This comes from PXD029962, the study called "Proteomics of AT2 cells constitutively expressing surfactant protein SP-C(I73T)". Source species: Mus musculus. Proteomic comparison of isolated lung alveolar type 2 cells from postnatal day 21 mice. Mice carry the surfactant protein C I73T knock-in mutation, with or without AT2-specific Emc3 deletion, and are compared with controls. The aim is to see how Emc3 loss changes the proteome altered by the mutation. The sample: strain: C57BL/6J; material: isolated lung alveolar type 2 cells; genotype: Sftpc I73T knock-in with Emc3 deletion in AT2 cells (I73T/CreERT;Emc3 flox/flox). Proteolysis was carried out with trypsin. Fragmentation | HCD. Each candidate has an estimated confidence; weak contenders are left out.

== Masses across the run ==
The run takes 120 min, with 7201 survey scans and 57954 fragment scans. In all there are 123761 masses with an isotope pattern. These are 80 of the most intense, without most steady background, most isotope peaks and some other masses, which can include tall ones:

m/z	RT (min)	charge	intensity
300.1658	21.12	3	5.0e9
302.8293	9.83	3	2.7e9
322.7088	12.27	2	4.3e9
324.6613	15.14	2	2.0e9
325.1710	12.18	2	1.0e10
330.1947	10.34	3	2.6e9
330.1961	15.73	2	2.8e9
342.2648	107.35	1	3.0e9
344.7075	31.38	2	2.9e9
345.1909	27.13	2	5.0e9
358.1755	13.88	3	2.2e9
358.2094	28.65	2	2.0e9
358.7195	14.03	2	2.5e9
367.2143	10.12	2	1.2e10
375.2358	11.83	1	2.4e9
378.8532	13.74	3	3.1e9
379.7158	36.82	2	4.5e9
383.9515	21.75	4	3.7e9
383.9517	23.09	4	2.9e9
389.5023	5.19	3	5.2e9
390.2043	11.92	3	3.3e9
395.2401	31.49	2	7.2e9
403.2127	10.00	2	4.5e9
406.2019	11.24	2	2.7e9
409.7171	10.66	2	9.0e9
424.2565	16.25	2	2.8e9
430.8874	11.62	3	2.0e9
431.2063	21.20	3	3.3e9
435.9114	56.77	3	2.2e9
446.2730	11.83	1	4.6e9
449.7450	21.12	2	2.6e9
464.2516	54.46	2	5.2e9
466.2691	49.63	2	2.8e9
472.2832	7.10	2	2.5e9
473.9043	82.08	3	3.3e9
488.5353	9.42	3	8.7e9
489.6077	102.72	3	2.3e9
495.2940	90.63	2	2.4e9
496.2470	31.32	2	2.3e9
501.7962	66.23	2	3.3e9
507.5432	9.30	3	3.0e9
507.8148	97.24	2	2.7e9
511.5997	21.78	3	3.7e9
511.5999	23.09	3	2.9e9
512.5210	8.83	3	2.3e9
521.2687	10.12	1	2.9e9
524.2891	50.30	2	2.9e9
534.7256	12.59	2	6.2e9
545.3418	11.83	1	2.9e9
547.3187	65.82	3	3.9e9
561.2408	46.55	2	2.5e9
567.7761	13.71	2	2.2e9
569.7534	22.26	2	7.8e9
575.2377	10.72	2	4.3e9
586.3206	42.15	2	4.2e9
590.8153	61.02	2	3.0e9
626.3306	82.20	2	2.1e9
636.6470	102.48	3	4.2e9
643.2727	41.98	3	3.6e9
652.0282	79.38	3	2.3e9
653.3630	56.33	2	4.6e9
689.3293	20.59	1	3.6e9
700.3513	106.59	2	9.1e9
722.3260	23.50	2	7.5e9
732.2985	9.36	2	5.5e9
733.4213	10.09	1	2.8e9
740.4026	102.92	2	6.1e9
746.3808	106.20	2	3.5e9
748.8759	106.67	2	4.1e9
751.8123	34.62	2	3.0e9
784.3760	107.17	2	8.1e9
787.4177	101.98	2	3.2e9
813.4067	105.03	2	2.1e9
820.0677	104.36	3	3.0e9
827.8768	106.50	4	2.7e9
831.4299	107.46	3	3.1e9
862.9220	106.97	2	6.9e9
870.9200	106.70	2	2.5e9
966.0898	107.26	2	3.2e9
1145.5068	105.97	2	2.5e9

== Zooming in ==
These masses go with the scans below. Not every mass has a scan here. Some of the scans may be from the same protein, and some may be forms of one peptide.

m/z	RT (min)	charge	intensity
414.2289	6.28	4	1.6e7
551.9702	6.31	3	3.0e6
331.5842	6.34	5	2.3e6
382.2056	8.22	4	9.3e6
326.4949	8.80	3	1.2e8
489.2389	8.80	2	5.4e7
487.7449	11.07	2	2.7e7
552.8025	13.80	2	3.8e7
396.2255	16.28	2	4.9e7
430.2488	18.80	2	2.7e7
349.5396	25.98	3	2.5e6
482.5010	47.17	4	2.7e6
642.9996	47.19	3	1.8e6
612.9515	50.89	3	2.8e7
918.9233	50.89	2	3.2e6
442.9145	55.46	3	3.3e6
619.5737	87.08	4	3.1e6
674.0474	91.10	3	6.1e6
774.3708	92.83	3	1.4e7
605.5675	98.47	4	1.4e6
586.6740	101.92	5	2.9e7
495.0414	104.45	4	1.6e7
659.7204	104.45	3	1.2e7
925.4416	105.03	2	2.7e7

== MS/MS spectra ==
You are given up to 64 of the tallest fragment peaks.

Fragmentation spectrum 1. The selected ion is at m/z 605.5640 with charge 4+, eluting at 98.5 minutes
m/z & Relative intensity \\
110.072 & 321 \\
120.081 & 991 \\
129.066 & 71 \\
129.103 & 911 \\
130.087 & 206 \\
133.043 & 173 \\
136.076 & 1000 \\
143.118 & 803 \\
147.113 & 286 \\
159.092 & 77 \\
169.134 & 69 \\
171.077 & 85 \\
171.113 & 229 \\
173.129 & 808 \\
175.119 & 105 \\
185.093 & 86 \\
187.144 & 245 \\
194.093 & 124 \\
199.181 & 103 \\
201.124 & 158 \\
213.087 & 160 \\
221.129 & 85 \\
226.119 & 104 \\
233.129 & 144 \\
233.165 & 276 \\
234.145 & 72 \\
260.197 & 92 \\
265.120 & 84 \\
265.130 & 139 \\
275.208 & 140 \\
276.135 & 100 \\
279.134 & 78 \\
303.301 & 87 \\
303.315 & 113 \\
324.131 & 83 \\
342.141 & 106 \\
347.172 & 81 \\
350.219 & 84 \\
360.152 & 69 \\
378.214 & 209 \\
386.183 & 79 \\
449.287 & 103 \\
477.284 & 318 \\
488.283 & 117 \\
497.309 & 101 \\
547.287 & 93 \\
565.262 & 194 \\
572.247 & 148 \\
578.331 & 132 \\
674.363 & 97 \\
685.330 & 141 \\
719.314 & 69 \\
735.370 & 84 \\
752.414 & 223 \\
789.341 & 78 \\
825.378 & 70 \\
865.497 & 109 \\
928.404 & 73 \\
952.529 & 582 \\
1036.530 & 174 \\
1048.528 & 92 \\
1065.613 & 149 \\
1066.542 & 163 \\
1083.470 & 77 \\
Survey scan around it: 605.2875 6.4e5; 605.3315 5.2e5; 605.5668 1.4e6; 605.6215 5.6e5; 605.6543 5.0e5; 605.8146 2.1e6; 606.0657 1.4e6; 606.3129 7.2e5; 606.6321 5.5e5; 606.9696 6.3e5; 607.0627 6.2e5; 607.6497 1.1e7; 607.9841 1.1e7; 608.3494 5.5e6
Candidates:
- AVTGYKDPYSGNTISLFQAMKK	high, 90%
Fragment assignments: 136.076 immonium Y | 120.081 immonium F | 129.103 y1-H2O | 173.129 internal VT-CO | 143.118 a2 | 952.529 y8 | 477.284 y4 | 147.113 y1 | 171.113 b2 | 752.414 y6 | 130.087 y1-NH3 | 213.087 internal DP | 201.124 internal VT | 1065.613 y9 | 275.208 y2 | 865.497 y7 | 276.135 internal FQ | 185.093 internal DP-CO | 735.370 b7 | 347.172 internal FQA | 360.152 internal SGNT

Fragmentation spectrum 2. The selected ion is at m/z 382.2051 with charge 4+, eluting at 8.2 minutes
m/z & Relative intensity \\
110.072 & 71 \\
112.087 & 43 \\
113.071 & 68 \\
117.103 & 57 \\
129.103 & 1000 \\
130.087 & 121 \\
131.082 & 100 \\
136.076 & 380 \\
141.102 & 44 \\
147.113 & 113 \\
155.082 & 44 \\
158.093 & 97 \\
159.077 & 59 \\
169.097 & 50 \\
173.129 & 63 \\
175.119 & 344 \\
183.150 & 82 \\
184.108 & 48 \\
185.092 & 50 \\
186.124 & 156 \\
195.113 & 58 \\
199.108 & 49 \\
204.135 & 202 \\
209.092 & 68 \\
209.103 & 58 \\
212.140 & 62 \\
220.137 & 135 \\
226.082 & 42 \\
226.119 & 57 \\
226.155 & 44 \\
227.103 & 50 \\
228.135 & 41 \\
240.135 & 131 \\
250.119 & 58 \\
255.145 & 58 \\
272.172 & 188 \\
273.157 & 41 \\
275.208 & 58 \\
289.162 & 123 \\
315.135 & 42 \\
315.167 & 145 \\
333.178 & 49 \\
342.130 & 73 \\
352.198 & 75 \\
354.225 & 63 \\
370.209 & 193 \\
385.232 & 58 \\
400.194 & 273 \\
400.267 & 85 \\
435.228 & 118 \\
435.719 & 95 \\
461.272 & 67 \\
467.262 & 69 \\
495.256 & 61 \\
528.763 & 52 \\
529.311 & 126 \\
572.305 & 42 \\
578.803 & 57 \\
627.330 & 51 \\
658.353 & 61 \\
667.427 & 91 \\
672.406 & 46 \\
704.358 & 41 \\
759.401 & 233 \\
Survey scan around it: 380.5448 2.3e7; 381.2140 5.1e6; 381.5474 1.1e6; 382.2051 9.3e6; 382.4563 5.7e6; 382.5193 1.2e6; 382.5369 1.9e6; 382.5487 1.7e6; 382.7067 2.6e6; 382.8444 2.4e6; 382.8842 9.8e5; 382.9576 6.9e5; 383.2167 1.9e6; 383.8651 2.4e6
Candidates:
- SGKPPLQNNEKEGK	very high, 99%
Fragment assignments: 129.103 y1-H2O | 204.135 y2 | 370.209 b4 | 186.124 y2-H2O | 315.167 y3-H2O | 130.087 y1-NH3 | 147.113 y1 | 352.198 b4-H2O | 467.262 b5 | 461.272 y4 | 255.145 b3-H2O | 578.803 y10(2+) | 627.330 y11(2+) | 333.178 y3 | 572.305 y5-H2O | 273.157 b3 | 704.358 y6

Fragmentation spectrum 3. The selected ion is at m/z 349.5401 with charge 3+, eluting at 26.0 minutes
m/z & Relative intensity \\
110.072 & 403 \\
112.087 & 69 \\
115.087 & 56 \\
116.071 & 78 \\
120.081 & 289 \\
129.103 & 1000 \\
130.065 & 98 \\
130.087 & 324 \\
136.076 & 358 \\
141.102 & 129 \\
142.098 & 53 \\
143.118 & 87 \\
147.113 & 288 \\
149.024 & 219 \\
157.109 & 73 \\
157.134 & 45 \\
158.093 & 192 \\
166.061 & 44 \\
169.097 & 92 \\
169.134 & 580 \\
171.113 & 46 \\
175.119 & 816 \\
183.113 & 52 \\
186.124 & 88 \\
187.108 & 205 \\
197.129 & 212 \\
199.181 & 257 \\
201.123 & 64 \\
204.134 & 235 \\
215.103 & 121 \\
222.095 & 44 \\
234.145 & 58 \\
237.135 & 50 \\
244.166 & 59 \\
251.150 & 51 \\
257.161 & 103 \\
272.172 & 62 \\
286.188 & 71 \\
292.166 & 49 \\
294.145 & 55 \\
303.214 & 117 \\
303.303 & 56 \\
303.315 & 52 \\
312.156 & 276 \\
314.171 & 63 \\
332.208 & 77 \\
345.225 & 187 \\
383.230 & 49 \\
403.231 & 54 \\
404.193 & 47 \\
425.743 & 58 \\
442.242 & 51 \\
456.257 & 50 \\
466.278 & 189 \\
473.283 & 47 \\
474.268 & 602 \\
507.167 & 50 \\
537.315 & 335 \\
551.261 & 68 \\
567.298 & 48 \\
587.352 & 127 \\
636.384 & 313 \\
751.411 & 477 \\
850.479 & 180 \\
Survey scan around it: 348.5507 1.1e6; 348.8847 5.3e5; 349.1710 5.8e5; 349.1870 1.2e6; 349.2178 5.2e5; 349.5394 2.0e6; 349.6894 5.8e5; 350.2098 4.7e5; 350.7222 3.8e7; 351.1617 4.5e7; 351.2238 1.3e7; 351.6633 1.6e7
Candidates:
- VPVDVAYKR	very high, 99%
Fragment assignments: 175.119 y1 | 474.268 y8(2+) | 169.134 a2 | 751.411 y6 | 136.076 immonium Y | 537.315 y4 | 636.384 y5 | 312.156 internal PVD | 197.129 b2 | 187.108 internal VD-CO | 158.093 y1-NH3 | 466.278 y3 | 850.479 y7 | 215.103 internal VD | 303.214 y2 | 143.118 internal VA-CO | 157.109 y1-H2O | 286.188 y2-NH3 | 112.087 immonium R-NH3 | 314.171 internal VDV | 425.743 y7(2+) | 292.166 internal YK | 171.113 internal VA

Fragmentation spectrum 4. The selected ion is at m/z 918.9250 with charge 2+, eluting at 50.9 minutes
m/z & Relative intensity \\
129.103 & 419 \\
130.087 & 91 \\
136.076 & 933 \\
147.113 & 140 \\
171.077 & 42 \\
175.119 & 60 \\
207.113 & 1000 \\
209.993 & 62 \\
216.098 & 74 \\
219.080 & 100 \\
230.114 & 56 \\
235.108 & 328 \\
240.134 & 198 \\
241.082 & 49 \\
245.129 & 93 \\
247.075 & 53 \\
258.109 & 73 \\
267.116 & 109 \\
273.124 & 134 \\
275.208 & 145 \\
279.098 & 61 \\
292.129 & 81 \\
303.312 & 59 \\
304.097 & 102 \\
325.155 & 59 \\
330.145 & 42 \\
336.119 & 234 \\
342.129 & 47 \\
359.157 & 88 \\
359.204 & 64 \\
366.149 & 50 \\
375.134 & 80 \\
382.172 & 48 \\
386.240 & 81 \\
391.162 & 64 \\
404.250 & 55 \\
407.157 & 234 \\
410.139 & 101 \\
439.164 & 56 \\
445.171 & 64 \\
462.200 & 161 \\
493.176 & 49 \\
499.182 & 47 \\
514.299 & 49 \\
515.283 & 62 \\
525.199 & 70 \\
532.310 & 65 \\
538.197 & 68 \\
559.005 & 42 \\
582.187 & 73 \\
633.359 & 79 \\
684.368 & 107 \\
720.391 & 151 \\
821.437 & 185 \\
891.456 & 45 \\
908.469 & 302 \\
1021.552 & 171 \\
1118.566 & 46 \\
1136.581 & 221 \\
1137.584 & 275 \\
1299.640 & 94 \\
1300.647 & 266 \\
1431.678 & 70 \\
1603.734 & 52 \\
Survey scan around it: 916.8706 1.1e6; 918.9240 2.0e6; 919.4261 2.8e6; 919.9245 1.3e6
Candidates:
- AYGDMYDLSTSTQEKK	very high, 99%
Fragment assignments: 207.113 a2 | 136.076 immonium Y | 129.103 y1-H2O | 235.108 b2 | 908.469 y8 | 1137.584 y10 M+1 | 407.157 b4 | 336.119 internal YGD | 1136.581 y10 | 821.437 y7 | 1021.552 y9 | 720.391 y6 | 275.208 y2 | 147.113 y1 | 304.097 internal GDM | 410.139 internal DMY | 219.080 internal DM-CO | 1299.640 y11 | 130.087 y1-NH3 | 359.157 internal TQE | 386.240 y3-H2O | 292.129 b3 | 633.359 y5 | 258.109 internal QE | 538.197 b5 | 532.310 y4 | 515.283 y4-NH3 | 279.098 internal YD | 230.114 internal TQ | 404.250 y3 | 247.075 internal DM | 514.299 y4-H2O | 1118.566 y10-H2O

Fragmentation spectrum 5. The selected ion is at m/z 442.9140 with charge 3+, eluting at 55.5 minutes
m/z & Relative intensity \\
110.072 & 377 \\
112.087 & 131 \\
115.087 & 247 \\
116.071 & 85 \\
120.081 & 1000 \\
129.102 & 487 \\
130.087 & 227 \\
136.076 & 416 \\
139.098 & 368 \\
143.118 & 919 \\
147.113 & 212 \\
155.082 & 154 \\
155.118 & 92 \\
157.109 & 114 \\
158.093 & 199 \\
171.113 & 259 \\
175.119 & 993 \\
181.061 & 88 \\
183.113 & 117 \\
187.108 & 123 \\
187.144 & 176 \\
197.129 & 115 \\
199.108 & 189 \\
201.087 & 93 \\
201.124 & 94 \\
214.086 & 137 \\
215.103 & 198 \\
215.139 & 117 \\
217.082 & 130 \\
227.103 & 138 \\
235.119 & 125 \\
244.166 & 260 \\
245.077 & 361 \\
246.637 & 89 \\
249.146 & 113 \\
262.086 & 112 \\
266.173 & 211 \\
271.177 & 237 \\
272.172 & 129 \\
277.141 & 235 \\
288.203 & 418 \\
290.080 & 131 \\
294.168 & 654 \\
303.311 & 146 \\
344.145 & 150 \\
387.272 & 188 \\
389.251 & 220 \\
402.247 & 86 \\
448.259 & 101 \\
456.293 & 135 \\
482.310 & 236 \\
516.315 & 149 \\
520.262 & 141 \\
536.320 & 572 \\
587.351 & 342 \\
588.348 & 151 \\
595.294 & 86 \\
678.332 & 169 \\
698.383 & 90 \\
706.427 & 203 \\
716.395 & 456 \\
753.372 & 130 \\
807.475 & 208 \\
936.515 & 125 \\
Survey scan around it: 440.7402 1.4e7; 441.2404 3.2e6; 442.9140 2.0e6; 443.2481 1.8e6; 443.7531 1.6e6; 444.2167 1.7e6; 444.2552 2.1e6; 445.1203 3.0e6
Candidates:
- RHPETGLFTLR	very high, 99%
Fragment assignments: 120.081 immonium F | 175.119 y1 | 143.118 internal GL-CO | 294.168 b2 | 536.320 y4 | 288.203 y2 | 110.072 immonium H | 171.113 internal GL | 271.177 y2-NH3 | 277.141 b2-NH3 | 389.251 y3 | 266.173 a2 | 807.475 y7 | 706.427 y6 | 158.093 y1-NH3 | 199.108 internal PE-CO | 187.144 internal TL-CO | 678.332 b6 | 520.262 b4 | 227.103 internal PE | 112.087 immonium R-NH3 | 936.515 y8 | 235.119 internal HP | 187.108 b3-H2O(2+) | 215.139 internal TL | 197.129 internal TL-H2O | 157.109 y1-H2O

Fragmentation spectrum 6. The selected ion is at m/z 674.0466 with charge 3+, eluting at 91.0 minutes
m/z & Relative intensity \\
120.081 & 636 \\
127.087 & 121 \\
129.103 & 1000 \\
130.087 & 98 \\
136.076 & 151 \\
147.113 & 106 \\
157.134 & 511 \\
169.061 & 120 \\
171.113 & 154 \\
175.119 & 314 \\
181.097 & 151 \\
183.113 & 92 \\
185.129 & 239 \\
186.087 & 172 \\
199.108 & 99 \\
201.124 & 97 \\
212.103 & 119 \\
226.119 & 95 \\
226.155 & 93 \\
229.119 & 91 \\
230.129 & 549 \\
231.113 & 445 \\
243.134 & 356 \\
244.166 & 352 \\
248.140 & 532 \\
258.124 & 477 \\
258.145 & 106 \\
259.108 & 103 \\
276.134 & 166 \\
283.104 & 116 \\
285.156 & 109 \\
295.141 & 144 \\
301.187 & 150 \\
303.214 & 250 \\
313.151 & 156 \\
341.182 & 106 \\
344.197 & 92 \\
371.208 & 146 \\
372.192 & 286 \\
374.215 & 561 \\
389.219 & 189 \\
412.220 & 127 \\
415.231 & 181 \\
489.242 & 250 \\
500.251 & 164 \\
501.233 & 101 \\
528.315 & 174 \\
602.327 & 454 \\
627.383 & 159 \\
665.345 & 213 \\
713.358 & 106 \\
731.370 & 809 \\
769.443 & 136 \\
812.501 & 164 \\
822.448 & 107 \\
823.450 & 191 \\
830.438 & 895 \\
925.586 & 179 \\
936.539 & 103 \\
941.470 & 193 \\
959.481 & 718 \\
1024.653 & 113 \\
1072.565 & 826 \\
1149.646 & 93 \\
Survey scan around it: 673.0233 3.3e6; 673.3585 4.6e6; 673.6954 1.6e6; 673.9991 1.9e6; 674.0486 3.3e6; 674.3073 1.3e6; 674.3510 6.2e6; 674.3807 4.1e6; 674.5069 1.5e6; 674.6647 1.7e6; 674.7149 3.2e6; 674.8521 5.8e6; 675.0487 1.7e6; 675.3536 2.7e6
Candidates:
- ALGQNPTNAEVLK[+57.0215]VLGNPK	high, 90%
Fragment assignments: 129.103 y1-H2O | 157.134 a2 | 244.166 y2 | 185.129 b2 | 823.450 b16-NH3(2+) | 415.231 y4 | 925.586 y8 | 528.315 y5 | 812.501 y7 | 627.383 y6 | 1024.653 y9 | 147.113 y1 | 341.182 y3-NH3 | 130.087 y1-NH3 | 226.155 y2-H2O

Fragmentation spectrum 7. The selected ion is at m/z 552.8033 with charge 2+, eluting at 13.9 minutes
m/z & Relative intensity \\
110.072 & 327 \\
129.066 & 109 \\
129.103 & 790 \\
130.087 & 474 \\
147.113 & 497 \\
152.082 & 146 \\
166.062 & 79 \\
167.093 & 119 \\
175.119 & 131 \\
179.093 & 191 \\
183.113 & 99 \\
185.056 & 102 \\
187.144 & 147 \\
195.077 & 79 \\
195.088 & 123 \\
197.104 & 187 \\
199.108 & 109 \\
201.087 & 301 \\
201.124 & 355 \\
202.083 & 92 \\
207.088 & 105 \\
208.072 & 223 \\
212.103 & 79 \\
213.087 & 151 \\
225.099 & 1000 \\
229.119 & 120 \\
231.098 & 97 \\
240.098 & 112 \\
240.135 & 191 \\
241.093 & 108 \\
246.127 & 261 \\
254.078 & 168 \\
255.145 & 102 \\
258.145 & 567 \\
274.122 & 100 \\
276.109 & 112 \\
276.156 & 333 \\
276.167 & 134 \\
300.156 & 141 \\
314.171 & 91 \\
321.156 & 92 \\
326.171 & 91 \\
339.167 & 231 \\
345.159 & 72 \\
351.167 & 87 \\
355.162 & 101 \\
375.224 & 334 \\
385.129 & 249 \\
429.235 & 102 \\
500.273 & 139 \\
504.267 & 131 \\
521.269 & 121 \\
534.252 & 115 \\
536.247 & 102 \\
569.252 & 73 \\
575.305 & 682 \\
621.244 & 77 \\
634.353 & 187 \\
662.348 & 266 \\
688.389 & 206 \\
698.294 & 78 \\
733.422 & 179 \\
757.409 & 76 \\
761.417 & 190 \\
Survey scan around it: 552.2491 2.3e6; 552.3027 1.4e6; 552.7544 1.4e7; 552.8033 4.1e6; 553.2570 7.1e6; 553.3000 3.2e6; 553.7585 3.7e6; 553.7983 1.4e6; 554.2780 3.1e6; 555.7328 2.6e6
Candidates:
- ETLVKEETR	high, 90%
Fragment assignments: 662.348 y5 | 761.417 y6 | 213.087 b2-H2O | 276.167 y2 | 175.119 y1 | 534.252 y4 | 231.098 b2 | 326.171 b3-H2O

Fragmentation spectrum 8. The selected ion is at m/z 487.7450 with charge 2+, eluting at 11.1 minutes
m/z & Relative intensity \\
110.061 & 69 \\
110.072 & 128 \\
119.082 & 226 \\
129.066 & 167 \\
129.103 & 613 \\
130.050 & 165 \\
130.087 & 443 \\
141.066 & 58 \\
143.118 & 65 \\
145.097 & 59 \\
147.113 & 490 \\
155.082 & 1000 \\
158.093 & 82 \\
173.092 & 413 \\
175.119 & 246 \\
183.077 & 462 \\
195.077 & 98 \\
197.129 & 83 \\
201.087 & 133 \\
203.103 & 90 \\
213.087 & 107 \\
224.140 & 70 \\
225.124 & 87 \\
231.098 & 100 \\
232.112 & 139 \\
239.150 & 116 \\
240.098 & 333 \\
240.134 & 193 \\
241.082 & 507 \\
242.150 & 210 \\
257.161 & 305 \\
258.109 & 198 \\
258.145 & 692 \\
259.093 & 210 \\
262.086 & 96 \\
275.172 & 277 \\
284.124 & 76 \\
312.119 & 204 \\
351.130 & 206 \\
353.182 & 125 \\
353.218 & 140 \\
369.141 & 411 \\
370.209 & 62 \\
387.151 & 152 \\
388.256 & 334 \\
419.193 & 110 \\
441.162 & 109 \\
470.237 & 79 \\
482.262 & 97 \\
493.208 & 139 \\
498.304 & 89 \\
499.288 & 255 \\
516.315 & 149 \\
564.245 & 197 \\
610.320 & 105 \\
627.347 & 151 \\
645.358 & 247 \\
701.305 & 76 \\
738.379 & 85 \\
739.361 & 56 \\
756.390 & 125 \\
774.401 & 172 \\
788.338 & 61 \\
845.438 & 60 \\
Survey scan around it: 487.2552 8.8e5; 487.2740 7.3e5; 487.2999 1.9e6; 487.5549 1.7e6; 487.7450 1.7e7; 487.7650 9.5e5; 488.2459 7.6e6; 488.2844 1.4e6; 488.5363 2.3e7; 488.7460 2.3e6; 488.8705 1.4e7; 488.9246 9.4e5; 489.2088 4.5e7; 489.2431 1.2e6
Candidates:
- EAEEQLQK	very high, 99%
Fragment assignments: 258.145 y2-NH3 | 129.103 y1-H2O | 147.113 y1 | 183.077 b2-H2O | 130.087 y1-NH3 | 173.092 a2 | 369.141 internal EEQ-H2O | 388.256 y3 | 257.161 y2-H2O | 275.172 y2 | 499.288 y4-NH3 | 645.358 y5 | 312.119 b3-H2O | 774.401 y6 | 387.151 internal EEQ | 627.347 y5-H2O | 516.315 y4 | 201.087 b2 | 756.390 y6-H2O | 441.162 b4-H2O | 498.304 y4-H2O | 370.209 internal QLQ | 845.438 y7
Probably co-isolated: TC[+57.0215]VADESHAGC[+57.0215]EK [z=3] - 262.086 b2 | 493.208 y4 | 564.245 y5 | 701.305 y6 | 788.338 y7

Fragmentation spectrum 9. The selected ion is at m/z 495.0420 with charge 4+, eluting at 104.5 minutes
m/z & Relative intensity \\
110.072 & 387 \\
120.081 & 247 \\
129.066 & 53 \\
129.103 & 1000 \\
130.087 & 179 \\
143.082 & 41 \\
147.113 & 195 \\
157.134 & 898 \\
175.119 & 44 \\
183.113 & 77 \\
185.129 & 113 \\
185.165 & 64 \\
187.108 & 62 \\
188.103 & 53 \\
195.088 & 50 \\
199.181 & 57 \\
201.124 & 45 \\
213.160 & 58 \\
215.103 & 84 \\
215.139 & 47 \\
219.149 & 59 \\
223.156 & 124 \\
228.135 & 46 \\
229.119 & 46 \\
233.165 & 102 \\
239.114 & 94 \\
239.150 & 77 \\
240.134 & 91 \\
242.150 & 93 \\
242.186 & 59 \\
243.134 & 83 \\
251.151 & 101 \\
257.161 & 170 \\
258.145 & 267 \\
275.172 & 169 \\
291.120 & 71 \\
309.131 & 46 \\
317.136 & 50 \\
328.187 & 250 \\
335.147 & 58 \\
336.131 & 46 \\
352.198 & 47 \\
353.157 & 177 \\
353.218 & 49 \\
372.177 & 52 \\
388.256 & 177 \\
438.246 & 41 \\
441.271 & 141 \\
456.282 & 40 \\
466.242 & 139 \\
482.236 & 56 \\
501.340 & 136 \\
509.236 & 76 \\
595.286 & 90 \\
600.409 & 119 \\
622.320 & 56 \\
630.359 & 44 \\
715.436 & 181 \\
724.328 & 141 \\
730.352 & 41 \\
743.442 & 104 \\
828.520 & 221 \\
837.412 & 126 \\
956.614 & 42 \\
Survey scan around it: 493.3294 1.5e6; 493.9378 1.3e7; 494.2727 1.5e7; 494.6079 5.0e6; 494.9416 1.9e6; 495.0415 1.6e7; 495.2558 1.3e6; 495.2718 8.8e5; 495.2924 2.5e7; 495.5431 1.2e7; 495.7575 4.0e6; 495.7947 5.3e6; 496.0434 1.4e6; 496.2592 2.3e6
Candidates:
- ALNTHIEELKLDVLLQK	very high, 99%
Fragment assignments: 129.103 y1-H2O | 157.134 a2 | 110.072 immonium H | 258.145 y2-NH3 | 328.187 internal LDV | 828.520 y7 | 147.113 y1 | 715.436 y6 | 130.087 y1-NH3 | 388.256 y3 | 353.157 internal NTH | 257.161 y2-H2O | 275.172 y2 | 441.271 internal LDVL | 466.242 internal LNTH | 501.340 y4 | 600.409 y5 | 185.129 b2 | 509.236 internal HIEE | 335.147 internal NTH-H2O | 372.177 internal IEE | 352.198 internal THI | 956.614 y8 | 456.282 internal KLDV

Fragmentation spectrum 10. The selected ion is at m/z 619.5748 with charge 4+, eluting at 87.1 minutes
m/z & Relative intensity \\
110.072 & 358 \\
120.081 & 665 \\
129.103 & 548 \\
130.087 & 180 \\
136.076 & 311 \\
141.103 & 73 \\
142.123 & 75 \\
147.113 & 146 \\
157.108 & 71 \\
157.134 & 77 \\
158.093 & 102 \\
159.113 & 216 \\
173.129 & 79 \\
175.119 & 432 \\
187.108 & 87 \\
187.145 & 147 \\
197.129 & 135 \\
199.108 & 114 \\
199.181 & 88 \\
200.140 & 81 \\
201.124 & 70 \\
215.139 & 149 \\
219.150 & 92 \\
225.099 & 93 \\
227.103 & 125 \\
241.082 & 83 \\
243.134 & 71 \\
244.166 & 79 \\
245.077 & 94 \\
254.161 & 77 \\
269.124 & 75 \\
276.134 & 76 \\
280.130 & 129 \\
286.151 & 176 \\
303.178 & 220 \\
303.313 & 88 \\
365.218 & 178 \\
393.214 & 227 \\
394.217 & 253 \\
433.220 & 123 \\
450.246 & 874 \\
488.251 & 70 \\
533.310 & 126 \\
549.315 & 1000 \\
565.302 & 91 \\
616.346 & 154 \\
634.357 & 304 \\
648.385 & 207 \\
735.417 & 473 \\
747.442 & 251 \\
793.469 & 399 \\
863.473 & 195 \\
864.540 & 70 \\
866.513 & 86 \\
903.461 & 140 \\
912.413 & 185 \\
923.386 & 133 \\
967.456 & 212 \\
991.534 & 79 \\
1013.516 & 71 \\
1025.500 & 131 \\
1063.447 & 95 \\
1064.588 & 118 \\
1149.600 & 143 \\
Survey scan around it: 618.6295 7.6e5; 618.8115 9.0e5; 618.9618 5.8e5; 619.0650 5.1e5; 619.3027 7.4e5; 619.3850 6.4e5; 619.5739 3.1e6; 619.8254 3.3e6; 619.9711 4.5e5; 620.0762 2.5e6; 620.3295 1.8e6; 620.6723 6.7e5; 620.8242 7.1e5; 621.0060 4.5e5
Candidates:
- KFGSLTLPEESHSAQGASVVFQR	very high, 99%
Fragment assignments: 549.315 y4 | 450.246 y3 | 120.081 immonium F | 735.417 y6 | 175.119 y1 | 110.072 immonium H | 634.357 b6 | 747.442 b7 | 303.178 y2 | 159.113 internal SV-CO | 648.385 y5 | 863.473 y8 | 365.218 b7-H2O(2+) | 286.151 y2-NH3 | 616.346 b6-H2O | 215.139 internal LT | 187.145 internal LT-CO | 1149.600 y11 | 197.129 internal LT-H2O | 533.310 b5 | 227.103 internal PE | 433.220 y3-NH3 | 199.108 internal PE-CO | 158.093 y1-NH3 | 225.099 internal SH | 187.108 internal SV | 173.129 internal SL-CO | 991.534 y9 | 276.134 internal FQ | 157.108 y1-H2O | 1013.516 b20(2+) | 201.124 internal SL

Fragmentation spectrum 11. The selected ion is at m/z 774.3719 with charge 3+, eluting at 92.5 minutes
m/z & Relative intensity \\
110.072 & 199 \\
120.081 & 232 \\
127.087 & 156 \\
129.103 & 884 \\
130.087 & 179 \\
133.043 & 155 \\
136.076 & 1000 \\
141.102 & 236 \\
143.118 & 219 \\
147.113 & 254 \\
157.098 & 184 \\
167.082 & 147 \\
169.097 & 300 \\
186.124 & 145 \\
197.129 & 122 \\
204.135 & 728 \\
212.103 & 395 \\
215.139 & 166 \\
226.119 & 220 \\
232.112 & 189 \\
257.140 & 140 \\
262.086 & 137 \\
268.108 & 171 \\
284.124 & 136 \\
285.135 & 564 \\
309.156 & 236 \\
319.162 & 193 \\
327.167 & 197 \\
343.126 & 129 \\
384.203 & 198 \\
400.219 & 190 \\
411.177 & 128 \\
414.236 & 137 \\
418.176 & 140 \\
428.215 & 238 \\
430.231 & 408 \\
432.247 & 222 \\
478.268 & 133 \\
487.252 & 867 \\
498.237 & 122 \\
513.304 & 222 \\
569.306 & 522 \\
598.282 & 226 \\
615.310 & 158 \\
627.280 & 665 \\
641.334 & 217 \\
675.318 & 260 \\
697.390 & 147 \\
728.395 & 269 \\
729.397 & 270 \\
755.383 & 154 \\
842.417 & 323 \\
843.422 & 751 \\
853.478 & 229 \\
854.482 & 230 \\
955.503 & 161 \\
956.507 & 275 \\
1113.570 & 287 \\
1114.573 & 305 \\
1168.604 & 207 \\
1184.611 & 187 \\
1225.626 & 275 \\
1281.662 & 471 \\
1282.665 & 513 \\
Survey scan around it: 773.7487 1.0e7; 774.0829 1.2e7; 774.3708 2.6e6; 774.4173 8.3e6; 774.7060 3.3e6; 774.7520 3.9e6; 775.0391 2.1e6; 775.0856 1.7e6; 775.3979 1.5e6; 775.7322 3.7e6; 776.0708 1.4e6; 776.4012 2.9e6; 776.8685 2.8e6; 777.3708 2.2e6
Candidates:
- VGTC[+57.0215]VSEGSYPAGTLSWHLDGK	very high, 99%
Fragment assignments: 136.076 immonium Y | 129.103 a2 | 204.135 y2 | 569.306 y5 | 1282.665 y12 M+1 | 1281.662 y12 | 842.417 y7 | 1114.573 y10 M+1 | 1113.570 y10 | 147.113 y1 | 432.247 y4 | 226.119 internal PAG | 641.334 y12(2+) | 110.072 immonium H | 327.167 internal PAGT | 319.162 y3 | 1184.611 y11 | 157.098 b2 | 130.087 y1-NH3 | 955.503 y8 | 133.043 immonium C(cam) | 755.383 y6 | 186.124 y2-H2O | 418.176 b4 | 414.236 y4-H2O | 411.177 internal SWH
Probably co-isolated: IKGDVPSVGLEGPNIDLQGPEGK [z=3] - 430.231 y4 | 487.252 y5 | 513.304 b5 | 615.310 y6 | 697.390 b7 | 728.395 y7 | 843.422 y8 | 853.478 b9 | 956.507 y9

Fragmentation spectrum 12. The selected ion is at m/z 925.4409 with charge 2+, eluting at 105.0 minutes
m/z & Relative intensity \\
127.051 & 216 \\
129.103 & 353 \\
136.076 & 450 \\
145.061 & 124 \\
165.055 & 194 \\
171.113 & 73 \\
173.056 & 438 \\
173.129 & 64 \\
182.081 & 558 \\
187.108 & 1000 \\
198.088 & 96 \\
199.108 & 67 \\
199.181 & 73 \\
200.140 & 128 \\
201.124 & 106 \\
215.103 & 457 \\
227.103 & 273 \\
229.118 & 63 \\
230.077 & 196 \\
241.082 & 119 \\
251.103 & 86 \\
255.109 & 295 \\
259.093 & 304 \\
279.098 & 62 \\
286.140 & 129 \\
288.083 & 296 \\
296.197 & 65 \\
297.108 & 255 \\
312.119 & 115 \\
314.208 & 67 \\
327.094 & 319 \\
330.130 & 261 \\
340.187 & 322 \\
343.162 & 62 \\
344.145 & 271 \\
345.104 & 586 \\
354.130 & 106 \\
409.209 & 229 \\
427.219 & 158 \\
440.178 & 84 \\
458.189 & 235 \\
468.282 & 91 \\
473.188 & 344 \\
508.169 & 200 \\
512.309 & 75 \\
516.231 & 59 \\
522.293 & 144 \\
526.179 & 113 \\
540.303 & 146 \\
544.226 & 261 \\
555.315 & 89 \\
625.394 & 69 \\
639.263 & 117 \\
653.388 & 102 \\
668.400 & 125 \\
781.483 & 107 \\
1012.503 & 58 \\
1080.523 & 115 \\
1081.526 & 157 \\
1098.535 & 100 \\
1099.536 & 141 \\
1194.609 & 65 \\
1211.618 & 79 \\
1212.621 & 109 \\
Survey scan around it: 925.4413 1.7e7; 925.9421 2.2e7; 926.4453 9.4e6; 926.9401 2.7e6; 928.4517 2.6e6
Candidates:
- DVEEAKPELSLLGDGDY	very high, 99%
Fragment assignments: 187.108 a2 | 345.104 internal GDGD | 182.081 y1 | 215.103 b2 | 136.076 immonium Y | 473.188 b4 | 340.187 internal PEL | 288.083 internal DGD | 344.145 b3 | 330.130 internal EEA | 544.226 b5 | 297.108 y2 | 508.169 y5-H2O | 230.077 internal GDG | 427.219 internal PELS | 540.303 internal PELSL | 286.140 internal LGD | 639.263 y6 | 312.119 internal EEA-H2O | 1080.523 b10-H2O | 526.179 y5 | 1212.621 b11 M+1 | 354.130 y3 | 653.388 internal PELSLL | 1098.535 b10 | 468.282 internal KPEL | 1211.618 b11 | 314.208 internal LSL | 296.197 internal LSL-H2O | 279.098 y2-H2O | 343.162 internal LGDG | 516.231 a5

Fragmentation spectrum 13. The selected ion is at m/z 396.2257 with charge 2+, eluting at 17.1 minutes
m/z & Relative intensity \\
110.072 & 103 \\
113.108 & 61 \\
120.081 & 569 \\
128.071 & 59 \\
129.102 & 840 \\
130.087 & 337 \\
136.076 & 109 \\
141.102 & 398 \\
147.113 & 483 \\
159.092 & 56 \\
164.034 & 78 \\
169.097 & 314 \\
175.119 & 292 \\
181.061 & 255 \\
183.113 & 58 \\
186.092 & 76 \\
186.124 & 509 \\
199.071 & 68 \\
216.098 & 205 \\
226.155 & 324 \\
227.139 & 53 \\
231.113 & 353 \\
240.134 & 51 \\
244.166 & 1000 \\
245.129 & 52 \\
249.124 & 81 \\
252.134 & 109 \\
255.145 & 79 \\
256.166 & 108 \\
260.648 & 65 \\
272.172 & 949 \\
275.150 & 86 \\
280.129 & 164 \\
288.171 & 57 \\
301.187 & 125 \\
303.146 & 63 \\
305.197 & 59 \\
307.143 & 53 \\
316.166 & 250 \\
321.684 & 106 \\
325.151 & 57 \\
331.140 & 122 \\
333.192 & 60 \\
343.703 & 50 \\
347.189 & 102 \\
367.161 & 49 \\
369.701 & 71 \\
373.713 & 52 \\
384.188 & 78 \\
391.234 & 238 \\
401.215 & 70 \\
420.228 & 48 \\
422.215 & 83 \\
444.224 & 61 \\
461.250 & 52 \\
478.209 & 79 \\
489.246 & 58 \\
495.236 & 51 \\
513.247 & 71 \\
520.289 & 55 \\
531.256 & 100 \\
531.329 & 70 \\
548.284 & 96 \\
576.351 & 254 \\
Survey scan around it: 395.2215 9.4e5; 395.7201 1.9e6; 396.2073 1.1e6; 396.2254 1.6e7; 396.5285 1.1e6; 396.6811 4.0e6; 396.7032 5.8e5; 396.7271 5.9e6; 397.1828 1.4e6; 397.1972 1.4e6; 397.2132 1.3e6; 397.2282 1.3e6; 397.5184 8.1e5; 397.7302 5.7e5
Candidates:
- QKSFGPK	high, 95%
Fragment assignments: 244.166 y2 | 129.102 y1-H2O | 120.081 immonium F | 147.113 y1 | 130.087 y1-NH3 | 226.155 y2-H2O | 301.187 y3 | 531.256 b5-NH3 | 548.284 b5 | 520.289 a5 | 227.139 y2-NH3 | 240.134 b2-NH3

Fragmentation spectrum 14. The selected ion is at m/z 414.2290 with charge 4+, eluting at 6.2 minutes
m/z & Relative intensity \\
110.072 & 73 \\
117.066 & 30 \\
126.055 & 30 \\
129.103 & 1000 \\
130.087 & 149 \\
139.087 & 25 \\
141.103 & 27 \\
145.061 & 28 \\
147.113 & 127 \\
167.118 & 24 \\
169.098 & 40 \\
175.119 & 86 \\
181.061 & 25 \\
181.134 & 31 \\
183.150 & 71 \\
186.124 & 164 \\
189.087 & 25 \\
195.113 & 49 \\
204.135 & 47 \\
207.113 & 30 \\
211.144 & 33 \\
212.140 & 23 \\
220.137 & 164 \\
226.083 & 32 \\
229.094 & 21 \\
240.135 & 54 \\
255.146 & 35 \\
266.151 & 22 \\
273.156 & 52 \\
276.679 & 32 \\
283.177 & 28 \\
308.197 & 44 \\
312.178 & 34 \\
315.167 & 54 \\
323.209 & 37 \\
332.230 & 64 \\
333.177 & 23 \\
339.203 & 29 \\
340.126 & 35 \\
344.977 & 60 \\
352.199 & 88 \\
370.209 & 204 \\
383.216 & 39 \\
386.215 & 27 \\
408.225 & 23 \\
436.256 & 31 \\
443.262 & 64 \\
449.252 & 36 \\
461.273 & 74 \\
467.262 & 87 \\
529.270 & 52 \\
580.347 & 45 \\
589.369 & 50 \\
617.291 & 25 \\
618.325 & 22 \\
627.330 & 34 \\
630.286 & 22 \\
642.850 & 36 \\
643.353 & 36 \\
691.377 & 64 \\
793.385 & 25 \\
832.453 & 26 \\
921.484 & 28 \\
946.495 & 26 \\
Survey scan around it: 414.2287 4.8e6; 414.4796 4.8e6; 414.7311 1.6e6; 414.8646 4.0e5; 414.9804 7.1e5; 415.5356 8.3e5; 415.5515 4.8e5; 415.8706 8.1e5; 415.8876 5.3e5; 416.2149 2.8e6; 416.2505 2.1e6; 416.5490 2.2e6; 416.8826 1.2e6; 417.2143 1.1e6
Compared with scan 2, the neutral mass is about 128.10 Da heavier. Shared peaks include that scan's b3, b4, b5 and y1. Shifted by that mass, divided by the ion's charge: scan 2's y2 to 332.230 (y3 here), y3 to 461.273 (y4 here), y4 to 589.369 (y5 here), y6 to 832.453 (y7 here), y10(2+) to 642.850 (y11(2+) here).
Candidates:
- SGKPPLQNNEKEGKK	very high, 99%
Fragment assignments: 129.103 y1-H2O | 370.209 b4 | 130.087 y1-NH3 | 147.113 y1 | 352.199 b4-H2O | 467.262 b5 | 461.273 y4 | 332.230 y3 | 691.377 y12(2+) | 443.262 y4-H2O | 315.167 internal KEG | 529.270 y9-NH3(2+) | 273.156 b3 | 589.369 y5 | 580.347 b6 | 308.197 internal PPL | 323.209 internal KPP | 643.353 y11(2+) M+1 | 642.850 y11(2+) | 449.252 b5-H2O | 255.146 b3-H2O | 436.256 internal PPLQ | 117.066 a2 | 339.203 internal PLQ | 145.061 b2 | 283.177 internal GKP | 832.453 y7 | 946.495 y8

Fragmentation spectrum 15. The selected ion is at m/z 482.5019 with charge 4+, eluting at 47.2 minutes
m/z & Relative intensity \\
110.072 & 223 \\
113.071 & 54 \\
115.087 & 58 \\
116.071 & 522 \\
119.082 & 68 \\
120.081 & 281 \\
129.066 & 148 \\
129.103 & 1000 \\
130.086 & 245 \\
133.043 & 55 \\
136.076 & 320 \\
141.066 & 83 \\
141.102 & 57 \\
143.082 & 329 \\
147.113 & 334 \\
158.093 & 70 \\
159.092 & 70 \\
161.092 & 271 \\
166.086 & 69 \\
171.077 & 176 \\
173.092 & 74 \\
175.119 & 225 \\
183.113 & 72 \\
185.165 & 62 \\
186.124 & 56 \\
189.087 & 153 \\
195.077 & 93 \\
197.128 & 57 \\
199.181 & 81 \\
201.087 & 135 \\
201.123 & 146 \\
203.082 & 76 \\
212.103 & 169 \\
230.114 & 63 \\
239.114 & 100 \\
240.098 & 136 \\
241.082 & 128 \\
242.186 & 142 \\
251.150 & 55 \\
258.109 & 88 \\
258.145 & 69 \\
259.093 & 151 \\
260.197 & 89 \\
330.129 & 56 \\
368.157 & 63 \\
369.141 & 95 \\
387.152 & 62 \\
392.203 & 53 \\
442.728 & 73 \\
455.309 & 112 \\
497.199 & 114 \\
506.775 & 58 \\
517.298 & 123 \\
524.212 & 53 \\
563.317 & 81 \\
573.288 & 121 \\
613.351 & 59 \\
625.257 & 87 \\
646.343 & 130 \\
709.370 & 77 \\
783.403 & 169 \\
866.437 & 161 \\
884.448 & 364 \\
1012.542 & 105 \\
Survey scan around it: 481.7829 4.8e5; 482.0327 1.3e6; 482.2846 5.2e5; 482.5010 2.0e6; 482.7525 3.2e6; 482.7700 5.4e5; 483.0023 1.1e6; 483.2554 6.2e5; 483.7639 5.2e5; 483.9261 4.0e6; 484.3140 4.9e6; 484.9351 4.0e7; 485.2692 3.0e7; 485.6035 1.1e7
Candidates:
- STQGAEEVLKTHEEQLK	very high, 99%
Fragment assignments: 129.103 y1-H2O | 884.448 y7 | 147.113 y1 | 161.092 a2 | 130.086 y1-NH3 | 110.072 immonium H | 171.077 b2-H2O | 783.403 y6 | 866.437 y7-H2O | 189.087 b2 | 242.186 y2-H2O | 240.098 internal GAE-H2O | 646.343 y5 | 517.298 y4 | 497.199 internal THEE | 1012.542 y8 | 369.141 internal EEQ-H2O | 260.197 y2 | 258.109 internal GAE | 563.317 y9(2+) | 442.728 y7(2+) | 368.157 internal THE | 387.152 internal EEQ | 506.775 y8(2+) | 330.129 internal AEE | 392.203 y6(2+) | 524.212 internal HEEQ

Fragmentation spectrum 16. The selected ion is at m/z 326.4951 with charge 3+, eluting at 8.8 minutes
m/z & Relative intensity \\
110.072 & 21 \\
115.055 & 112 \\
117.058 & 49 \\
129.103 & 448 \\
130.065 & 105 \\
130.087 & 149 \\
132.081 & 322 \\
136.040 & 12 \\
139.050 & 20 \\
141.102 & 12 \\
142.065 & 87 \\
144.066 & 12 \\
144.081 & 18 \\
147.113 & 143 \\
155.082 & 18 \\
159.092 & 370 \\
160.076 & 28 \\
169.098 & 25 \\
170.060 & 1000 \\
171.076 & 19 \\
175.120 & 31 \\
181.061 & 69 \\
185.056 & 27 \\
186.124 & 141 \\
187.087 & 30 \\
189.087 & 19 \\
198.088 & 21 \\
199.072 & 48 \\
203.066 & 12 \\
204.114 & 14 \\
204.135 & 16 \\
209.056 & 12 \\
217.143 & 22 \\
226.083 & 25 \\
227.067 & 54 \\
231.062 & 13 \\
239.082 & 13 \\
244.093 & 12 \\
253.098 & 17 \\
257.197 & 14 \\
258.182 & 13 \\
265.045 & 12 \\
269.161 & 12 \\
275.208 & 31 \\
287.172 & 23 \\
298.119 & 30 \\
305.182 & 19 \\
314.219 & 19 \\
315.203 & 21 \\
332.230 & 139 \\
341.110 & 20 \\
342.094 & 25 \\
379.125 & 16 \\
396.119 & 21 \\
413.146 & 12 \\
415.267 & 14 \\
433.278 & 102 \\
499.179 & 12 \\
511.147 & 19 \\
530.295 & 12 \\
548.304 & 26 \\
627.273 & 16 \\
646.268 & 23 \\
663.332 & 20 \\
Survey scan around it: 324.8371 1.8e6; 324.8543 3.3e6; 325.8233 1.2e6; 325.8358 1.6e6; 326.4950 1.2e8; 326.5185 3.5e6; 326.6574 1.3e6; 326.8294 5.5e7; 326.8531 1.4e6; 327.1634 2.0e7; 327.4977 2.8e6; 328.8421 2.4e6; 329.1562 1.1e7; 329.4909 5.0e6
Candidates:
- WQDDTGKK	very high, 99%
Fragment assignments: 129.103 y1-H2O | 159.092 immonium W | 130.087 y1-NH3 | 147.113 y1 | 332.230 y3 | 433.278 y4 | 275.208 y2 | 298.119 b2-NH3 | 548.304 y5 | 287.172 internal TGK | 217.143 y4(2+) | 315.203 y3-NH3 | 663.332 y6 | 314.219 y3-H2O | 257.197 y2-H2O | 415.267 y4-H2O | 258.182 y2-NH3 | 413.146 b3-NH3 | 269.161 internal TGK-H2O | 530.295 y5-H2O

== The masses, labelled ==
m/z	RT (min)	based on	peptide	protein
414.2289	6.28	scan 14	SGKPPLQNNEKEGKK	Abcd3
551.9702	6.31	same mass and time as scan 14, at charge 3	SGKPPLQNNEKEGKK	Abcd3
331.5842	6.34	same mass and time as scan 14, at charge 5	SGKPPLQNNEKEGKK	Abcd3
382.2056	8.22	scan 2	SGKPPLQNNEKEGK	Abcd3
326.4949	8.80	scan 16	WQDDTGKK	Rpl3
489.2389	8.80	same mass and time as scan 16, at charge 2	WQDDTGKK	Rpl3
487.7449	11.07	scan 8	EAEEQLQK	Plec
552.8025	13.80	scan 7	ETLVKEETR	Ager
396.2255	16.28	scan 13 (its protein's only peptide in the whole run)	QKSFGPK	Predicted gene 28305 (F6U473) (rests on one peptide)
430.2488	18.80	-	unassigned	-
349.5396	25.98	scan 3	VPVDVAYKR	Plec
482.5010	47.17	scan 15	STQGAEEVLKTHEEQLK	Plec
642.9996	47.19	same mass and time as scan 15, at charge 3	STQGAEEVLKTHEEQLK	Plec
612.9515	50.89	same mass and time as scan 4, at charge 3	AYGDMYDLSTSTQEKK	Rmdn2
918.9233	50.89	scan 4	AYGDMYDLSTSTQEKK	Rmdn2
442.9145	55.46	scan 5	RHPETGLFTLR	Ager
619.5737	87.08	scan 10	KFGSLTLPEESHSAQGASVVFQR	Rmdn2
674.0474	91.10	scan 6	ALGQNPTNAEVLK[+57.0215]VLGNPK	Myl6 (or a close relative)
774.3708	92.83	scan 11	VGTC[+57.0215]VSEGSYPAGTLSWHLDGK	Ager
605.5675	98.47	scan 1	AVTGYKDPYSGNTISLFQAMKK	Plec
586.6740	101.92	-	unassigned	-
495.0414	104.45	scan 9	ALNTHIEELKLDVLLQK	Rmdn2
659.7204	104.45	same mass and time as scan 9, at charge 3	ALNTHIEELKLDVLLQK	Rmdn2
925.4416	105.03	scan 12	DVEEAKPELSLLGDGDY	Iah1

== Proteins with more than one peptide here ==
- Scans 1, 3, 8 and 15: 4 peptides of Plectin (Plec, Q9QXS1). These scans cover residues 878-885, 1242-1258, 2968-2976 and 3576-3597 of its 4691 residues.
- Scans 2 and 14: 2 peptides of ATP-binding cassette sub-family D member 3 (Abcd3, P55096). These scans cover residues 40-54 of its 659 residues.
- Scans 4, 9 and 10: 3 peptides of Regulator of microtubule dynamics protein 2 (Rmdn2, Q8BSE0). These scans cover residues 48-70, 169-185 and 223-238 of its 410 residues.
- Scans 5, 7 and 11: 3 peptides of Advanced glycosylation end product-specific receptor (Ager, Q62151). These scans cover residues 140-161 and 169-188 of its 402 residues.